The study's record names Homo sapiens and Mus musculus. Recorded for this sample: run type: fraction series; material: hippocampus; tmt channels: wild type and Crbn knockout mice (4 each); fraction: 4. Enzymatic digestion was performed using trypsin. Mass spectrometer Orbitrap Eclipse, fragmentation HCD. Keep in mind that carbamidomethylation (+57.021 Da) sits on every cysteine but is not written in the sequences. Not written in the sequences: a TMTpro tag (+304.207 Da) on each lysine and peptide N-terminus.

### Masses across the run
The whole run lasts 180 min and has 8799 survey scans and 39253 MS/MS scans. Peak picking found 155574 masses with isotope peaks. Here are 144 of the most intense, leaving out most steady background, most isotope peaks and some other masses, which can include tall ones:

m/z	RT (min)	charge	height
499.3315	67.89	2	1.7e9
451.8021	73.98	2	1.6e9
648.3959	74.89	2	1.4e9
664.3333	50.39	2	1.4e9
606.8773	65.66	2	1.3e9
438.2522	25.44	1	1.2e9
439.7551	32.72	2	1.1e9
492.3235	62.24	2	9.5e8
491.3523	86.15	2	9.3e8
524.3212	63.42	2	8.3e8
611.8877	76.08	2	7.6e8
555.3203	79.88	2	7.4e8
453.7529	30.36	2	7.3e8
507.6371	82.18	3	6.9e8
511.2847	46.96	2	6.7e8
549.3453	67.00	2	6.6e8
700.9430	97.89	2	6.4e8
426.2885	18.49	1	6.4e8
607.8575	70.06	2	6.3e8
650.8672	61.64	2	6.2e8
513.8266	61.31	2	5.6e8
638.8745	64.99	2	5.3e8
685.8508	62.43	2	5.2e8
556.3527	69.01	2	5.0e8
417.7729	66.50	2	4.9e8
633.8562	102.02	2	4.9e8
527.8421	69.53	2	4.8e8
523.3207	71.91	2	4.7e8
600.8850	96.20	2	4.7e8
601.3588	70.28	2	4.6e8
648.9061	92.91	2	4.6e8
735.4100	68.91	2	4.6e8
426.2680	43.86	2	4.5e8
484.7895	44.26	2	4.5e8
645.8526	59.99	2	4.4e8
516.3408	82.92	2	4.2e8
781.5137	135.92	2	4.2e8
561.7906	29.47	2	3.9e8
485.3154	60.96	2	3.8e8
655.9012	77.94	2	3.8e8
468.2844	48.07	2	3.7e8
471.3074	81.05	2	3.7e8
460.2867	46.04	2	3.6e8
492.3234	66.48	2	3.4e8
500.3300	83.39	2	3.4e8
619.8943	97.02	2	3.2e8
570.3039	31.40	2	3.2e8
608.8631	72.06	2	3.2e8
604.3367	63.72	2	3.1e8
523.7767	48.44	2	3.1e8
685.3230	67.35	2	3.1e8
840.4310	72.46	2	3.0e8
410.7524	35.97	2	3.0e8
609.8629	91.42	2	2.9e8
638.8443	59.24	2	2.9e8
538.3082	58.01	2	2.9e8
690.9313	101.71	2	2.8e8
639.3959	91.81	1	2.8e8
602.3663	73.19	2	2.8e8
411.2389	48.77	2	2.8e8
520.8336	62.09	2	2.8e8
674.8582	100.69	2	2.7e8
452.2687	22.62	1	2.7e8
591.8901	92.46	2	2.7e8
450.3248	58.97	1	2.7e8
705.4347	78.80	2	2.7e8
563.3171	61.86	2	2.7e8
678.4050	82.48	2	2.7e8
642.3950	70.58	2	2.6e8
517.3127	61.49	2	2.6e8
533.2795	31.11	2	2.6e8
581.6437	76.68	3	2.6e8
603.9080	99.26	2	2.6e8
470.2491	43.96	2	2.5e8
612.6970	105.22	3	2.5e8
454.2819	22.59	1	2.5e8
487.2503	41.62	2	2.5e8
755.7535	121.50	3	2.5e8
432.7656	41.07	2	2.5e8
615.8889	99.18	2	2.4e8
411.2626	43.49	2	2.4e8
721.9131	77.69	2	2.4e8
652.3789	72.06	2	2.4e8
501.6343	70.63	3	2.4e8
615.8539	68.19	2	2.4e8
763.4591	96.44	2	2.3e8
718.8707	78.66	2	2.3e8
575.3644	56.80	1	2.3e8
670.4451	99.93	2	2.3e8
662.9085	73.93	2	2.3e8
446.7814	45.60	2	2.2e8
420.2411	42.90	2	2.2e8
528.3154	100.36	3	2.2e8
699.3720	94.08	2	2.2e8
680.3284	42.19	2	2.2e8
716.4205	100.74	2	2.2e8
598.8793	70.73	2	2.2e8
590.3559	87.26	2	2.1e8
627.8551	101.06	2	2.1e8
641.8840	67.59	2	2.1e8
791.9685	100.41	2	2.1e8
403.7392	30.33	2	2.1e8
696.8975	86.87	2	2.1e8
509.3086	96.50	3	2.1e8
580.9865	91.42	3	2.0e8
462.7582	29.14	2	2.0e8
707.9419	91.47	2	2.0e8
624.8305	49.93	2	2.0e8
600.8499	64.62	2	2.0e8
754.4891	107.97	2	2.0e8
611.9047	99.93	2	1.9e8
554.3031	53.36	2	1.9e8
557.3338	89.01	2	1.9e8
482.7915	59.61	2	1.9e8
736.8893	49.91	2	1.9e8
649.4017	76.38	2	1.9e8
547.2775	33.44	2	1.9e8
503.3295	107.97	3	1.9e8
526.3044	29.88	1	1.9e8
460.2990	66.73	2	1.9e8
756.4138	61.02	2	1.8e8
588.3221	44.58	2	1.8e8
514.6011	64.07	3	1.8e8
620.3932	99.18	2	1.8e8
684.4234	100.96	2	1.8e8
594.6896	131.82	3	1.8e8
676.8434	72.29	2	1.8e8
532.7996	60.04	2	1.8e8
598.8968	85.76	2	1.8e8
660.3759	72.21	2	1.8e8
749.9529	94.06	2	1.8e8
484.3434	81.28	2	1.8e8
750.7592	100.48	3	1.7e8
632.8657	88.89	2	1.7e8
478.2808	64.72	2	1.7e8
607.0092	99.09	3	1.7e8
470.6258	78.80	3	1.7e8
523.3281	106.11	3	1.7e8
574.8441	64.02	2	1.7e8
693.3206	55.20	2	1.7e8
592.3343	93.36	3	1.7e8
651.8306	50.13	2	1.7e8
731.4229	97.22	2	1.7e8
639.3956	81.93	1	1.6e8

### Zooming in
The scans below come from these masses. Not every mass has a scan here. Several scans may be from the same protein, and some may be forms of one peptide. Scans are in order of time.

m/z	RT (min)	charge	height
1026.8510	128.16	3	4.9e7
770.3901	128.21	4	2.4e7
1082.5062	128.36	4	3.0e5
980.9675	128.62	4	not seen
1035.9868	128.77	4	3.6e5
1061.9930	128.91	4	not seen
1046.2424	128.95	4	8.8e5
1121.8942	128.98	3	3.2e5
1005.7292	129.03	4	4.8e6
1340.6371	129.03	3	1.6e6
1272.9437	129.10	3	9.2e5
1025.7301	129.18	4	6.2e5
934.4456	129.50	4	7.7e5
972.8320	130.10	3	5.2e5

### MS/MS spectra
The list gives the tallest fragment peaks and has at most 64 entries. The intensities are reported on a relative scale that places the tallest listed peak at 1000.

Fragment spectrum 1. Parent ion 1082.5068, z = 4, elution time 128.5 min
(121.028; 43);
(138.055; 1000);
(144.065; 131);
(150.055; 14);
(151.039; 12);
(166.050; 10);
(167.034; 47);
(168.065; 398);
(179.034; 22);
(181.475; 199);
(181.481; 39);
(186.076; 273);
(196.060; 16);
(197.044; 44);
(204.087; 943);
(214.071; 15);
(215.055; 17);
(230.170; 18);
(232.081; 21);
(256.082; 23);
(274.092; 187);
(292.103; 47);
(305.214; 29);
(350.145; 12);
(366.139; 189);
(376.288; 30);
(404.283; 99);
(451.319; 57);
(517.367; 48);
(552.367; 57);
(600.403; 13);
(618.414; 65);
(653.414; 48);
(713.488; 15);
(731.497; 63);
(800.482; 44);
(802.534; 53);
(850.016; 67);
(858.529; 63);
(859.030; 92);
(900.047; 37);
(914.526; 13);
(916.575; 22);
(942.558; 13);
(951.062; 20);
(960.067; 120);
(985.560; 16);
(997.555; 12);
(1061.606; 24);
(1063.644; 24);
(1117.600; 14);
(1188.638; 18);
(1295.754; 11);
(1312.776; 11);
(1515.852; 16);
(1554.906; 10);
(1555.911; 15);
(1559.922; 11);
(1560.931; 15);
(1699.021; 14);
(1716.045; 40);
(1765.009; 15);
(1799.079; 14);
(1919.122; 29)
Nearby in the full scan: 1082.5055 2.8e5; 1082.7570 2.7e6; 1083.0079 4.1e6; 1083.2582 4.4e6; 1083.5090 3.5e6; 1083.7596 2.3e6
Potential peptides:
1. VLTLAN[Glycan:HexNAc6Hex5NeuAc2]FTTK 0.90
Labelled peaks: 451.319 [y(1)] | 552.367 [y(2)] | 653.414 [y(3)] | 800.482 [y(4)] | 914.526 [y(5)] | 985.560 [y(6)] | 1312.776 [y(9)] | 404.283 [b(1)] | 517.367 [b(2)] | 618.414 [b(3)] | 731.497 [b(4)] | 802.534 [b(5)] | 916.575 [b(6)] | 1063.644 [b(7)] | 1295.754 [y(9)-NH3] | 600.403 [b(3)-H2O] | 713.488 [b(4)-H2O] | 376.288 [a(1)] | 138.055 [ox HexNAc fragment] | 144.065 [ox HexNAc fragment] | 168.065 [ox HexNAc-2H2O] | 186.076 [ox HexNAc-H2O] | 204.087 [ox HexNAc] | 274.092 [ox NeuAc-H2O] | 292.103 [ox NeuAc] | 366.139 [ox HexHexNAc] | 858.529 [Y0++] | 960.067 [Y1++] | 1061.606 [Y2++] | 1716.045 [Y0] | 1919.122 [Y1] | 305.214 [tag ion] | 859.030 [Y0++ iso1]

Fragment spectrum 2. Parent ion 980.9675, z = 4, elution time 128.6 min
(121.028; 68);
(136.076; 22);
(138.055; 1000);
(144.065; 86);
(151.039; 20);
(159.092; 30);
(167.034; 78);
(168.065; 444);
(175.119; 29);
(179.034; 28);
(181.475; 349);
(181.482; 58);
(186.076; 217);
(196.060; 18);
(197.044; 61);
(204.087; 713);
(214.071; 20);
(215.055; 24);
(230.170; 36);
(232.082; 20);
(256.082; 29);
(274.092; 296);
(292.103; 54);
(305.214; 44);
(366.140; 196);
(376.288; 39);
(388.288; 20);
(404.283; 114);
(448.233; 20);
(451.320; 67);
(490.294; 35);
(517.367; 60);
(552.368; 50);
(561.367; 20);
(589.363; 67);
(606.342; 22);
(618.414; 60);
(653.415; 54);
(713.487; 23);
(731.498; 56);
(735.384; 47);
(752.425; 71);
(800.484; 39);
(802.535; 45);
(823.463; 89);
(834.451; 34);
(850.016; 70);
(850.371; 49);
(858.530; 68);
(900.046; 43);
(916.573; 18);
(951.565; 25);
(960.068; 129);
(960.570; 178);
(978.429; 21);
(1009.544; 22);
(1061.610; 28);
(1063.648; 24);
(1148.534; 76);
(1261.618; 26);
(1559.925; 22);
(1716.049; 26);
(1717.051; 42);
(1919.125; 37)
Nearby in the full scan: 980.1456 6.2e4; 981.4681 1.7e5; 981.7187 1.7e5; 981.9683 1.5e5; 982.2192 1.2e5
Potential peptides:
1. VLTLAN[Glycan:HexNAc4Hex5NeuAc2]FTTK 0.90
Labelled peaks: 451.320 [y(1)] | 552.368 [y(2)] | 653.415 [y(3)] | 800.484 [y(4)] | 404.283 [b(1)] | 517.367 [b(2)] | 618.414 [b(3)] | 731.498 [b(4)] | 802.535 [b(5)] | 916.573 [b(6)] | 1063.648 [b(7)] | 713.487 [b(4)-H2O] | 376.288 [a(1)] | 138.055 [ox HexNAc fragment] | 144.065 [ox HexNAc fragment] | 168.065 [ox HexNAc-2H2O] | 186.076 [ox HexNAc-H2O] | 204.087 [ox HexNAc] | 274.092 [ox NeuAc-H2O] | 292.103 [ox NeuAc] | 366.140 [ox HexHexNAc] | 858.530 [Y0++] | 960.068 [Y1++] | 1061.610 [Y2++] | 1716.049 [Y0] | 1919.125 [Y1] | 305.214 [tag ion] | 960.570 [Y1++ iso1] | 1717.051 [Y0 iso1]

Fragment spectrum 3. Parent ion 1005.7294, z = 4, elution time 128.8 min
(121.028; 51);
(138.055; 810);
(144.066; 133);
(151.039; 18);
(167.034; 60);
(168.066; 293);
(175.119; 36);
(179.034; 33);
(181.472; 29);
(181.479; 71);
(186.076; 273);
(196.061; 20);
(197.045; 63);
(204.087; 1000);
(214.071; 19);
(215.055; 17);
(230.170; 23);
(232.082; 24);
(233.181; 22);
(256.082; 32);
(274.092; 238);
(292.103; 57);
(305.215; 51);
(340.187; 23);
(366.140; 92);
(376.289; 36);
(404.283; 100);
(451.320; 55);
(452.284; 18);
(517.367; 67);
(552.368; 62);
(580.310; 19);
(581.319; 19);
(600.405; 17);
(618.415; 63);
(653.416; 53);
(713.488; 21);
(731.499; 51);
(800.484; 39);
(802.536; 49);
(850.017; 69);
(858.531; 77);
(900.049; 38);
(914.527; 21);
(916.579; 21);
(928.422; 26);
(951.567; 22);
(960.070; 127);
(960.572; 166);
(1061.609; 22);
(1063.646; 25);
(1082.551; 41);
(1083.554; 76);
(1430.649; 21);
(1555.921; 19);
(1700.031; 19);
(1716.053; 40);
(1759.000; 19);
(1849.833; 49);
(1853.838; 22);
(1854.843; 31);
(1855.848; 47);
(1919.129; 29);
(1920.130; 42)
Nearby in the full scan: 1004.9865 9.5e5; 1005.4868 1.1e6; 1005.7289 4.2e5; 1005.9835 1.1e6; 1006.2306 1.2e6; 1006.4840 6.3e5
Potential peptides:
1. VLTLANFTTK plus an N-glycan near 2304 Da; its composition is open 0.90
Labelled peaks: 451.320 [y(1)] | 552.368 [y(2)] | 653.416 [y(3)] | 800.484 [y(4)] | 914.527 [y(5)] | 404.283 [b(1)] | 517.367 [b(2)] | 618.415 [b(3)] | 731.499 [b(4)] | 802.536 [b(5)] | 916.579 [b(6)] | 1063.646 [b(7)] | 600.405 [b(3)-H2O] | 713.488 [b(4)-H2O] | 376.289 [a(1)] | 138.055 [ox HexNAc fragment] | 144.066 [ox HexNAc fragment] | 168.066 [ox HexNAc-2H2O] | 186.076 [ox HexNAc-H2O] | 204.087 [ox HexNAc] | 274.092 [ox NeuAc-H2O] | 292.103 [ox NeuAc] | 366.140 [ox HexHexNAc] | 858.531 [Y0++] | 960.070 [Y1++] | 1061.609 [Y2++] | 1716.053 [Y0] | 1919.129 [Y1] | 305.215 [tag ion] | 960.572 [Y1++ iso1] | 1920.130 [Y1 iso1]

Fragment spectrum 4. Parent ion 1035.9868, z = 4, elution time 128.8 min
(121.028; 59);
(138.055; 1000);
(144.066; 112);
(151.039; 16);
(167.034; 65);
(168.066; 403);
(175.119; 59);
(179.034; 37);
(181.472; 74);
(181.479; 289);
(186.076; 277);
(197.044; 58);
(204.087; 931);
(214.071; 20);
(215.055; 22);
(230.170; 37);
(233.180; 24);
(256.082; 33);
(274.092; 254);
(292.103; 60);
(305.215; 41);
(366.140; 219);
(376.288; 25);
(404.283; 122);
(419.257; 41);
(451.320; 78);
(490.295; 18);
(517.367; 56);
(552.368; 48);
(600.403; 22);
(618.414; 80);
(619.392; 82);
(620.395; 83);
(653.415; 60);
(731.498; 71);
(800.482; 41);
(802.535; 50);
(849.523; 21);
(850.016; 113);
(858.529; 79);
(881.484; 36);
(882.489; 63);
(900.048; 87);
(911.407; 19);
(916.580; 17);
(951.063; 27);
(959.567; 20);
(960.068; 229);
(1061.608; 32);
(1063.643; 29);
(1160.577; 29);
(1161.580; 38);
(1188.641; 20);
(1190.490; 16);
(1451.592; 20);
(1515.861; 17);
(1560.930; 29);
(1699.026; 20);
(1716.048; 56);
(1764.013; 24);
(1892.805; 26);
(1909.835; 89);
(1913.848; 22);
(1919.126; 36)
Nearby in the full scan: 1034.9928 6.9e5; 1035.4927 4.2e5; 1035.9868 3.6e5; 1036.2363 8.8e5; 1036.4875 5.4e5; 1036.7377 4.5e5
Potential peptides:
1. VLTLANFTTK plus an N-glycan near 2425 Da; its composition is open 0.90
Labelled peaks: 451.320 [y(1)] | 552.368 [y(2)] | 653.415 [y(3)] | 800.482 [y(4)] | 404.283 [b(1)] | 517.367 [b(2)] | 618.414 [b(3)] | 731.498 [b(4)] | 802.535 [b(5)] | 916.580 [b(6)] | 1063.643 [b(7)] | 600.403 [b(3)-H2O] | 376.288 [a(1)] | 138.055 [ox HexNAc fragment] | 144.066 [ox HexNAc fragment] | 168.066 [ox HexNAc-2H2O] | 186.076 [ox HexNAc-H2O] | 204.087 [ox HexNAc] | 274.092 [ox NeuAc-H2O] | 292.103 [ox NeuAc] | 366.140 [ox HexHexNAc] | 858.529 [Y0++] | 960.068 [Y1++] | 1061.608 [Y2++] | 1716.048 [Y0] | 1919.126 [Y1] | 305.215 [tag ion]

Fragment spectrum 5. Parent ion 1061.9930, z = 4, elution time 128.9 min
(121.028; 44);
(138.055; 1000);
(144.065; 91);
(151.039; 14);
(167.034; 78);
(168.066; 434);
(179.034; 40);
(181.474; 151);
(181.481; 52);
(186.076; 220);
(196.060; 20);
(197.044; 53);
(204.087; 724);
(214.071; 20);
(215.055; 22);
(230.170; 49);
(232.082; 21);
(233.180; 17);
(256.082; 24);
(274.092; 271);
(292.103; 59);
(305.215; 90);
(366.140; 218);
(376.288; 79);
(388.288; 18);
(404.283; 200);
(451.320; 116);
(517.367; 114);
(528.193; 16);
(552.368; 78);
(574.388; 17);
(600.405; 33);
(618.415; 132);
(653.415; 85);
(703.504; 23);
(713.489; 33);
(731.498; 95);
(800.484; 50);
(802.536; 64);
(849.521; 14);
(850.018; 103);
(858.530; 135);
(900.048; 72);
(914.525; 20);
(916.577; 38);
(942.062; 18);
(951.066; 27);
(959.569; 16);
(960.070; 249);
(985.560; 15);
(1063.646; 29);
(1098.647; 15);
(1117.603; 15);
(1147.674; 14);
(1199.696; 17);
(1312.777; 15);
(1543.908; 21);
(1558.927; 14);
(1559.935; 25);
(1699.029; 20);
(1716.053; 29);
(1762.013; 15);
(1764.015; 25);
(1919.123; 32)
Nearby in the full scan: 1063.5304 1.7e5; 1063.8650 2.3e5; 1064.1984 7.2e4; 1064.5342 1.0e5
Potential peptides:
1. VLTLANFTTK, glycosylated (about 2529 Da of glycan, composition uncertain) 0.90
Labelled peaks: 451.320 [y(1)] | 552.368 [y(2)] | 653.415 [y(3)] | 800.484 [y(4)] | 914.525 [y(5)] | 985.560 [y(6)] | 1098.647 [y(7)] | 1199.696 [y(8)] | 1312.777 [y(9)] | 404.283 [b(1)] | 517.367 [b(2)] | 618.415 [b(3)] | 731.498 [b(4)] | 802.536 [b(5)] | 916.577 [b(6)] | 1063.646 [b(7)] | 600.405 [b(3)-H2O] | 713.489 [b(4)-H2O] | 1147.674 [b(8)-NH3] | 376.288 [a(1)] | 703.504 [a(4)] | 138.055 [ox HexNAc fragment] | 144.065 [ox HexNAc fragment] | 168.066 [ox HexNAc-2H2O] | 186.076 [ox HexNAc-H2O] | 204.087 [ox HexNAc] | 274.092 [ox NeuAc-H2O] | 292.103 [ox NeuAc] | 366.140 [ox HexHexNAc] | 528.193 [ox Hex2HexNAc] | 858.530 [Y0++] | 960.070 [Y1++] | 1716.053 [Y0] | 1919.123 [Y1] | 305.215 [tag ion]

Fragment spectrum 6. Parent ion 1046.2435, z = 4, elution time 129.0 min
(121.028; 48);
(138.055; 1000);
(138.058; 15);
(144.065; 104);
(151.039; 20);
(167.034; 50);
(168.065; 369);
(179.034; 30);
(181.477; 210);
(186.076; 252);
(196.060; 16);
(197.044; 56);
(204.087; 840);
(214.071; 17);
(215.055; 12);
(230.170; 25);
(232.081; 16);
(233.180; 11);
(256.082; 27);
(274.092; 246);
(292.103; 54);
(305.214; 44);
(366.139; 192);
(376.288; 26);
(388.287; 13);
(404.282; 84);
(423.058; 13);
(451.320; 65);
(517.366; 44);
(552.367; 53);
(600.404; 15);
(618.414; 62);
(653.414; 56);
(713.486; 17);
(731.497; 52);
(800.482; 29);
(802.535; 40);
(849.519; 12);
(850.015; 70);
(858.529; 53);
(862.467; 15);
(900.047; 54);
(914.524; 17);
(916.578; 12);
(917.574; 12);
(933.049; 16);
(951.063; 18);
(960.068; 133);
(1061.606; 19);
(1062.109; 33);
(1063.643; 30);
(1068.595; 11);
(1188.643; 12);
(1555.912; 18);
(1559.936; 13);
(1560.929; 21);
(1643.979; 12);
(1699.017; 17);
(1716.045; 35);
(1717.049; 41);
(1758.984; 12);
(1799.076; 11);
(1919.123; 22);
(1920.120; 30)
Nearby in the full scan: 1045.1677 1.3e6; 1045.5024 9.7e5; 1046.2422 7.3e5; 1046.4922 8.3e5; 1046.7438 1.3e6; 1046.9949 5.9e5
Potential peptides:
1. VLTLANFTTK, glycosylated (about 2466 Da of glycan, composition uncertain) 0.90
Labelled peaks: 451.320 [y(1)] | 552.367 [y(2)] | 653.414 [y(3)] | 800.482 [y(4)] | 914.524 [y(5)] | 404.282 [b(1)] | 517.366 [b(2)] | 618.414 [b(3)] | 731.497 [b(4)] | 802.535 [b(5)] | 916.578 [b(6)] | 1063.643 [b(7)] | 600.404 [b(3)-H2O] | 713.486 [b(4)-H2O] | 376.288 [a(1)] | 138.055 [ox HexNAc fragment] | 144.065 [ox HexNAc fragment] | 168.065 [ox HexNAc-2H2O] | 186.076 [ox HexNAc-H2O] | 204.087 [ox HexNAc] | 274.092 [ox NeuAc-H2O] | 292.103 [ox NeuAc] | 366.139 [ox HexHexNAc] | 858.529 [Y0++] | 960.068 [Y1++] | 1061.606 [Y2++] | 1716.045 [Y0] | 1919.123 [Y1] | 305.214 [tag ion] | 917.574 [b(6) iso1] | 1062.109 [Y2++ iso1] | 1717.049 [Y0 iso1] | 1920.120 [Y1 iso1]

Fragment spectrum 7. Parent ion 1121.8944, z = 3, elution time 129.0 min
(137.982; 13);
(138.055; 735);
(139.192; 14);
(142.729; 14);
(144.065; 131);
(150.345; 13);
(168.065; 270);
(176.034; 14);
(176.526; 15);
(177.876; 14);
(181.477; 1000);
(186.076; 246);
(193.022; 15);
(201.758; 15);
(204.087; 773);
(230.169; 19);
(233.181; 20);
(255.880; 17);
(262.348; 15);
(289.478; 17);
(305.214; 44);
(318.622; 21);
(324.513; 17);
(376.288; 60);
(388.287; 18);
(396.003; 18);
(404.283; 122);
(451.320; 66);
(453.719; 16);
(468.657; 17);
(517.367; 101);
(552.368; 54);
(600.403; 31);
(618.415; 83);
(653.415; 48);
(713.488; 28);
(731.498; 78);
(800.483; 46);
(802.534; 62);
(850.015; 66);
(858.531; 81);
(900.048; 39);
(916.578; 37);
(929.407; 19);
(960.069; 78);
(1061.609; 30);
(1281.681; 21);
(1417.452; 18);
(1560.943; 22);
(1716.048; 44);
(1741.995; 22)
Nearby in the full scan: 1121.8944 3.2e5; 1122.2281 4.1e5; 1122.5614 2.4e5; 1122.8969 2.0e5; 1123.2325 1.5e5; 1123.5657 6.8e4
Potential peptides:
1. VLTLANFTTK plus an N-glycan near 1648 Da; its composition is open 0.90
Labelled peaks: 451.320 [y(1)] | 552.368 [y(2)] | 653.415 [y(3)] | 800.483 [y(4)] | 404.283 [b(1)] | 517.367 [b(2)] | 618.415 [b(3)] | 731.498 [b(4)] | 802.534 [b(5)] | 916.578 [b(6)] | 600.403 [b(3)-H2O] | 713.488 [b(4)-H2O] | 376.288 [a(1)] | 138.055 [ox HexNAc fragment] | 144.065 [ox HexNAc fragment] | 168.065 [ox HexNAc-2H2O] | 186.076 [ox HexNAc-H2O] | 204.087 [ox HexNAc] | 858.531 [Y0++] | 960.069 [Y1++] | 1061.609 [Y2++] | 1716.048 [Y0] | 305.214 [tag ion]

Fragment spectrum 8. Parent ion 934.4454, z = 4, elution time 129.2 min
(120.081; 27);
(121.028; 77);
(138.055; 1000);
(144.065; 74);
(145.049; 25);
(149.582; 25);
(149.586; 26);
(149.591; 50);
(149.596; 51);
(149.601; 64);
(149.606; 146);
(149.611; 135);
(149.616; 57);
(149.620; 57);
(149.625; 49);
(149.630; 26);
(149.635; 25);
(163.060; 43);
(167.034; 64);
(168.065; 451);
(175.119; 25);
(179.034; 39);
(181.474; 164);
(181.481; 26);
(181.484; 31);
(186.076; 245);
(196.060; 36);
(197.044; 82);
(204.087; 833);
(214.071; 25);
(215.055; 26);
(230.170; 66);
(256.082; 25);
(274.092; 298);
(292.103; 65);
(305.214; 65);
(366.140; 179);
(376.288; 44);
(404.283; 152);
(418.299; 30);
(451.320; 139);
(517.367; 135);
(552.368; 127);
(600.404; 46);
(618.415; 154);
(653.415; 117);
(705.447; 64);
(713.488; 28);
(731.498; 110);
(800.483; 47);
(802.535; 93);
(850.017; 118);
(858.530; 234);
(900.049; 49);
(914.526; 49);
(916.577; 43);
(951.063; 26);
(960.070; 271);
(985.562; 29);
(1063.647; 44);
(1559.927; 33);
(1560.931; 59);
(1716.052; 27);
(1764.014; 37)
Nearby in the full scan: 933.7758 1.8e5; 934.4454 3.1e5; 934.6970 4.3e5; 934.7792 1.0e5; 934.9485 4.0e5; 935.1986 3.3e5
Potential peptides:
1. VLTLANFTTK, glycosylated (about 2019 Da of glycan, composition uncertain) 0.90
Labelled peaks: 451.320 [y(1)] | 552.368 [y(2)] | 653.415 [y(3)] | 800.483 [y(4)] | 914.526 [y(5)] | 985.562 [y(6)] | 404.283 [b(1)] | 517.367 [b(2)] | 618.415 [b(3)] | 731.498 [b(4)] | 802.535 [b(5)] | 916.577 [b(6)] | 1063.647 [b(7)] | 600.404 [b(3)-H2O] | 713.488 [b(4)-H2O] | 376.288 [a(1)] | 138.055 [ox HexNAc fragment] | 144.065 [ox HexNAc fragment] | 168.065 [ox HexNAc-2H2O] | 186.076 [ox HexNAc-H2O] | 204.087 [ox HexNAc] | 274.092 [ox NeuAc-H2O] | 292.103 [ox NeuAc] | 366.140 [ox HexHexNAc] | 858.530 [Y0++] | 960.070 [Y1++] | 1716.052 [Y0] | 120.081 [immonium F] | 305.214 [tag ion]

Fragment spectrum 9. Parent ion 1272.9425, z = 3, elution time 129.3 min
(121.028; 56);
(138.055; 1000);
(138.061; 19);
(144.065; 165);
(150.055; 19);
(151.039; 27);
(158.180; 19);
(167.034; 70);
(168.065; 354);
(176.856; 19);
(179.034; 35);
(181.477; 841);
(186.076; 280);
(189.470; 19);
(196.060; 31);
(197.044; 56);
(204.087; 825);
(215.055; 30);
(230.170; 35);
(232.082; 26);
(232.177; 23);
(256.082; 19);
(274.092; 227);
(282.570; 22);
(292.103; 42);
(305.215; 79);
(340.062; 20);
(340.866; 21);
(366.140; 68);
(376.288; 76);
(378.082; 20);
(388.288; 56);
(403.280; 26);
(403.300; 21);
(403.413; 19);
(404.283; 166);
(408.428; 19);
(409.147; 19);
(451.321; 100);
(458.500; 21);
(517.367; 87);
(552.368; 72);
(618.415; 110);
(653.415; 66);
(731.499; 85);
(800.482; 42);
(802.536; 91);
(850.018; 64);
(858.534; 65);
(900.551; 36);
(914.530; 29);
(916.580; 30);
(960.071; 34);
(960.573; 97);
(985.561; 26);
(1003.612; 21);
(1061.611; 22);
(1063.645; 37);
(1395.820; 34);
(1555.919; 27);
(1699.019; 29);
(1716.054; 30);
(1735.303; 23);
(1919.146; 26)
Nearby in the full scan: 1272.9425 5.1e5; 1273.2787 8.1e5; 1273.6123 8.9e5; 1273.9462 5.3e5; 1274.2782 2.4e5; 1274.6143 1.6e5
Potential peptides:
1. VLTLANFTTK plus an N-glycan near 2101 Da; its composition is open 0.90
Labelled peaks: 451.321 [y(1)] | 552.368 [y(2)] | 653.415 [y(3)] | 800.482 [y(4)] | 914.530 [y(5)] | 985.561 [y(6)] | 404.283 [b(1)] | 517.367 [b(2)] | 618.415 [b(3)] | 731.499 [b(4)] | 802.536 [b(5)] | 916.580 [b(6)] | 1063.645 [b(7)] | 376.288 [a(1)] | 138.055 [ox HexNAc fragment] | 144.065 [ox HexNAc fragment] | 168.065 [ox HexNAc-2H2O] | 186.076 [ox HexNAc-H2O] | 204.087 [ox HexNAc] | 274.092 [ox NeuAc-H2O] | 292.103 [ox NeuAc] | 366.140 [ox HexHexNAc] | 858.534 [Y0++] | 960.071 [Y1++] | 1061.611 [Y2++] | 1716.054 [Y0] | 1919.146 [Y1] | 305.215 [tag ion]

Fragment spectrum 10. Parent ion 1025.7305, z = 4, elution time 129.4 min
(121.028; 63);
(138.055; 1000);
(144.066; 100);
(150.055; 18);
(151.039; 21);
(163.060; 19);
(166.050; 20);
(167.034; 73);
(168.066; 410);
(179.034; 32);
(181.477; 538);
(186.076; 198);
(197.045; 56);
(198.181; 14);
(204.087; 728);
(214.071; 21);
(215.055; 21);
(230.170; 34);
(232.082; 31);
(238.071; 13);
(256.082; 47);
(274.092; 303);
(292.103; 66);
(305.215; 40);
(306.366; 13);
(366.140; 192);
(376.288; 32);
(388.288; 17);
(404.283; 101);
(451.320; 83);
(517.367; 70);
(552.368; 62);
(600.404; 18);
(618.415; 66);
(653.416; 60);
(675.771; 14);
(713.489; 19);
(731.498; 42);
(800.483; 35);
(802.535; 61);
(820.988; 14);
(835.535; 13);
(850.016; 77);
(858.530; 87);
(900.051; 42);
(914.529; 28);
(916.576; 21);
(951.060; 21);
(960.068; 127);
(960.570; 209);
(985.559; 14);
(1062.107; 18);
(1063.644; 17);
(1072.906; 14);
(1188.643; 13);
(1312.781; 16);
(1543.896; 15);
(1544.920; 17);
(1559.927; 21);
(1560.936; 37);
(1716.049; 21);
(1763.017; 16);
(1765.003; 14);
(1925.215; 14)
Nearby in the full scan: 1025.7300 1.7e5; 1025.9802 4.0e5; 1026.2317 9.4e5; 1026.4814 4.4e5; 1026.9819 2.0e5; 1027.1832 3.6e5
Potential peptides:
1. VLTLANFTTK carrying about 2384 Da of N-glycan of unsettled composition 0.90
Labelled peaks: 451.320 [y(1)] | 552.368 [y(2)] | 653.416 [y(3)] | 800.483 [y(4)] | 914.529 [y(5)] | 985.559 [y(6)] | 1312.781 [y(9)] | 404.283 [b(1)] | 517.367 [b(2)] | 618.415 [b(3)] | 731.498 [b(4)] | 802.535 [b(5)] | 916.576 [b(6)] | 1063.644 [b(7)] | 600.404 [b(3)-H2O] | 713.489 [b(4)-H2O] | 376.288 [a(1)] | 138.055 [ox HexNAc fragment] | 144.066 [ox HexNAc fragment] | 168.066 [ox HexNAc-2H2O] | 186.076 [ox HexNAc-H2O] | 204.087 [ox HexNAc] | 274.092 [ox NeuAc-H2O] | 292.103 [ox NeuAc] | 366.140 [ox HexHexNAc] | 858.530 [Y0++] | 960.068 [Y1++] | 1716.049 [Y0] | 305.215 [tag ion] | 960.570 [Y1++ iso1]

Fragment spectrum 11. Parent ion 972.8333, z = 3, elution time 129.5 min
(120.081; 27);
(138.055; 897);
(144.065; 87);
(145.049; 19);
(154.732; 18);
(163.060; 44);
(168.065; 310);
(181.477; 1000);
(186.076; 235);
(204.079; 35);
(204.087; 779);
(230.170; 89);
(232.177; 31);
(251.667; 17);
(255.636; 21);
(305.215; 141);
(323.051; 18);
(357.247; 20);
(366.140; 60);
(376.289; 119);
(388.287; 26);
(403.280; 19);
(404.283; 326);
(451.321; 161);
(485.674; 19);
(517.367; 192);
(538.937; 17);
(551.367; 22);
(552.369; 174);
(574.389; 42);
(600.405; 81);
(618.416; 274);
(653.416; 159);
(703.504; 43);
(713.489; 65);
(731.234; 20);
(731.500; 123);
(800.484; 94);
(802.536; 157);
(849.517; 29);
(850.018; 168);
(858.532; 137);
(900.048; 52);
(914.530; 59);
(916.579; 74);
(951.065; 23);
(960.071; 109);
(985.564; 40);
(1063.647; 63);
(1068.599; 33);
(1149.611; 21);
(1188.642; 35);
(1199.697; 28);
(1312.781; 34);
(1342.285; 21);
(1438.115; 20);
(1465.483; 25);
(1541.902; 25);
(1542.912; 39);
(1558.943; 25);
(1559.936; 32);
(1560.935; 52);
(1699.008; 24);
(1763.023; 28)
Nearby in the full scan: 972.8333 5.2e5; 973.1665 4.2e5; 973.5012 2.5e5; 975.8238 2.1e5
Potential peptides:
1. VLTLANFTTK, glycosylated (about 1200 Da of glycan, composition uncertain) 0.90
Labelled peaks: 451.321 [y(1)] | 552.369 [y(2)] | 653.416 [y(3)] | 800.484 [y(4)] | 914.530 [y(5)] | 985.564 [y(6)] | 1199.697 [y(8)] | 1312.781 [y(9)] | 404.283 [b(1)] | 517.367 [b(2)] | 618.416 [b(3)] | 731.500 [b(4)] | 802.536 [b(5)] | 916.579 [b(6)] | 1063.647 [b(7)] | 600.405 [b(3)-H2O] | 713.489 [b(4)-H2O] | 376.289 [a(1)] | 703.504 [a(4)] | 138.055 [ox HexNAc fragment] | 144.065 [ox HexNAc fragment] | 168.065 [ox HexNAc-2H2O] | 186.076 [ox HexNAc-H2O] | 204.087 [ox HexNAc] | 366.140 [ox HexHexNAc] | 858.532 [Y0++] | 960.071 [Y1++] | 120.081 [immonium F] | 305.215 [tag ion]

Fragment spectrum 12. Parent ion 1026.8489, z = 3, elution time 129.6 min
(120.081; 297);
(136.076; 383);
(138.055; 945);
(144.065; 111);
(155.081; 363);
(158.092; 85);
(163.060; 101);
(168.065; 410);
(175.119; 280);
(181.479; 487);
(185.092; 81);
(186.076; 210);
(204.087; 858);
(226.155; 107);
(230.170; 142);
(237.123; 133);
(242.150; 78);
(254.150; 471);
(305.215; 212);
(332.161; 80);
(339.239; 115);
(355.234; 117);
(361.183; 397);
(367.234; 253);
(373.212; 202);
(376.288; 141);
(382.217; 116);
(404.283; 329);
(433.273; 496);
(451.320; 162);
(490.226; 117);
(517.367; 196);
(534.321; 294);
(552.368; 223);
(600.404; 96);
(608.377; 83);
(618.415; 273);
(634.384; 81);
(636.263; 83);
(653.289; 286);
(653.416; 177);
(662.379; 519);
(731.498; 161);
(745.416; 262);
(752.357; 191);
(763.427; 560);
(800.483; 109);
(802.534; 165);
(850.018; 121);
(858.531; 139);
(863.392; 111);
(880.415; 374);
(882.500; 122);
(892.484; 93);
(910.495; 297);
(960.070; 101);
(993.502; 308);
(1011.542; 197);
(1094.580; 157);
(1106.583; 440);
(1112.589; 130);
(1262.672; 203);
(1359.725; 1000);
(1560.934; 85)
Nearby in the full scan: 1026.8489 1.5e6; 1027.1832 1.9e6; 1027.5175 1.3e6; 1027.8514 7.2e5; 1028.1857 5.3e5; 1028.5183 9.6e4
Potential peptides:
1. VLTLANFTTK, glycosylated (about 1362 Da of glycan, composition uncertain) 0.90
Labelled peaks: 451.320 [y(1)] | 552.368 [y(2)] | 653.416 [y(3)] | 800.483 [y(4)] | 404.283 [b(1)] | 517.367 [b(2)] | 618.415 [b(3)] | 731.498 [b(4)] | 802.534 [b(5)] | 600.404 [b(3)-H2O] | 376.288 [a(1)] | 138.055 [ox HexNAc fragment] | 144.065 [ox HexNAc fragment] | 168.065 [ox HexNAc-2H2O] | 186.076 [ox HexNAc-H2O] | 204.087 [ox HexNAc] | 858.531 [Y0++] | 960.070 [Y1++] | 120.081 [immonium F] | 305.215 [tag ion]

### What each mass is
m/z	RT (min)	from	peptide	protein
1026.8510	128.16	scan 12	VLTLANFTTK, glycosylated (about 1362 Da of glycan, composition uncertain)	Thy1
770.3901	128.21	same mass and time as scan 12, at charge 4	VLTLANFTTK plus an N-glycan near 1362 Da; its composition is open	Thy1
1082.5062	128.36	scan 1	VLTLAN[Glycan:HexNAc6Hex5NeuAc2]FTTK	Thy1
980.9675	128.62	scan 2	VLTLAN[Glycan:HexNAc4Hex5NeuAc2]FTTK	Thy1
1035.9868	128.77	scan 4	VLTLANFTTK carrying about 2425 Da of N-glycan of unsettled composition	Thy1
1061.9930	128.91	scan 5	VLTLANFTTK, glycosylated (about 2529 Da of glycan, composition uncertain)	Thy1
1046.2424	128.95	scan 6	VLTLANFTTK with an N-glycan of about 2466 Da, composition not settled	Thy1
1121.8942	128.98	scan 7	VLTLANFTTK with an N-glycan of about 1648 Da, composition not settled	Thy1
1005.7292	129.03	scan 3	VLTLANFTTK with an N-glycan of about 2304 Da, composition not settled	Thy1
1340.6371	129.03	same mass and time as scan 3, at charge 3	VLTLANFTTK plus an N-glycan near 2304 Da; its composition is open	Thy1
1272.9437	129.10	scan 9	VLTLANFTTK carrying about 2101 Da of N-glycan of unsettled composition	Thy1
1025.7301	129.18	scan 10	VLTLANFTTK carrying about 2384 Da of N-glycan of unsettled composition	Thy1
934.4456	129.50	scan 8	VLTLANFTTK carrying about 2019 Da of N-glycan of unsettled composition	Thy1
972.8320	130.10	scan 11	VLTLANFTTK carrying about 1200 Da of N-glycan of unsettled composition	Thy1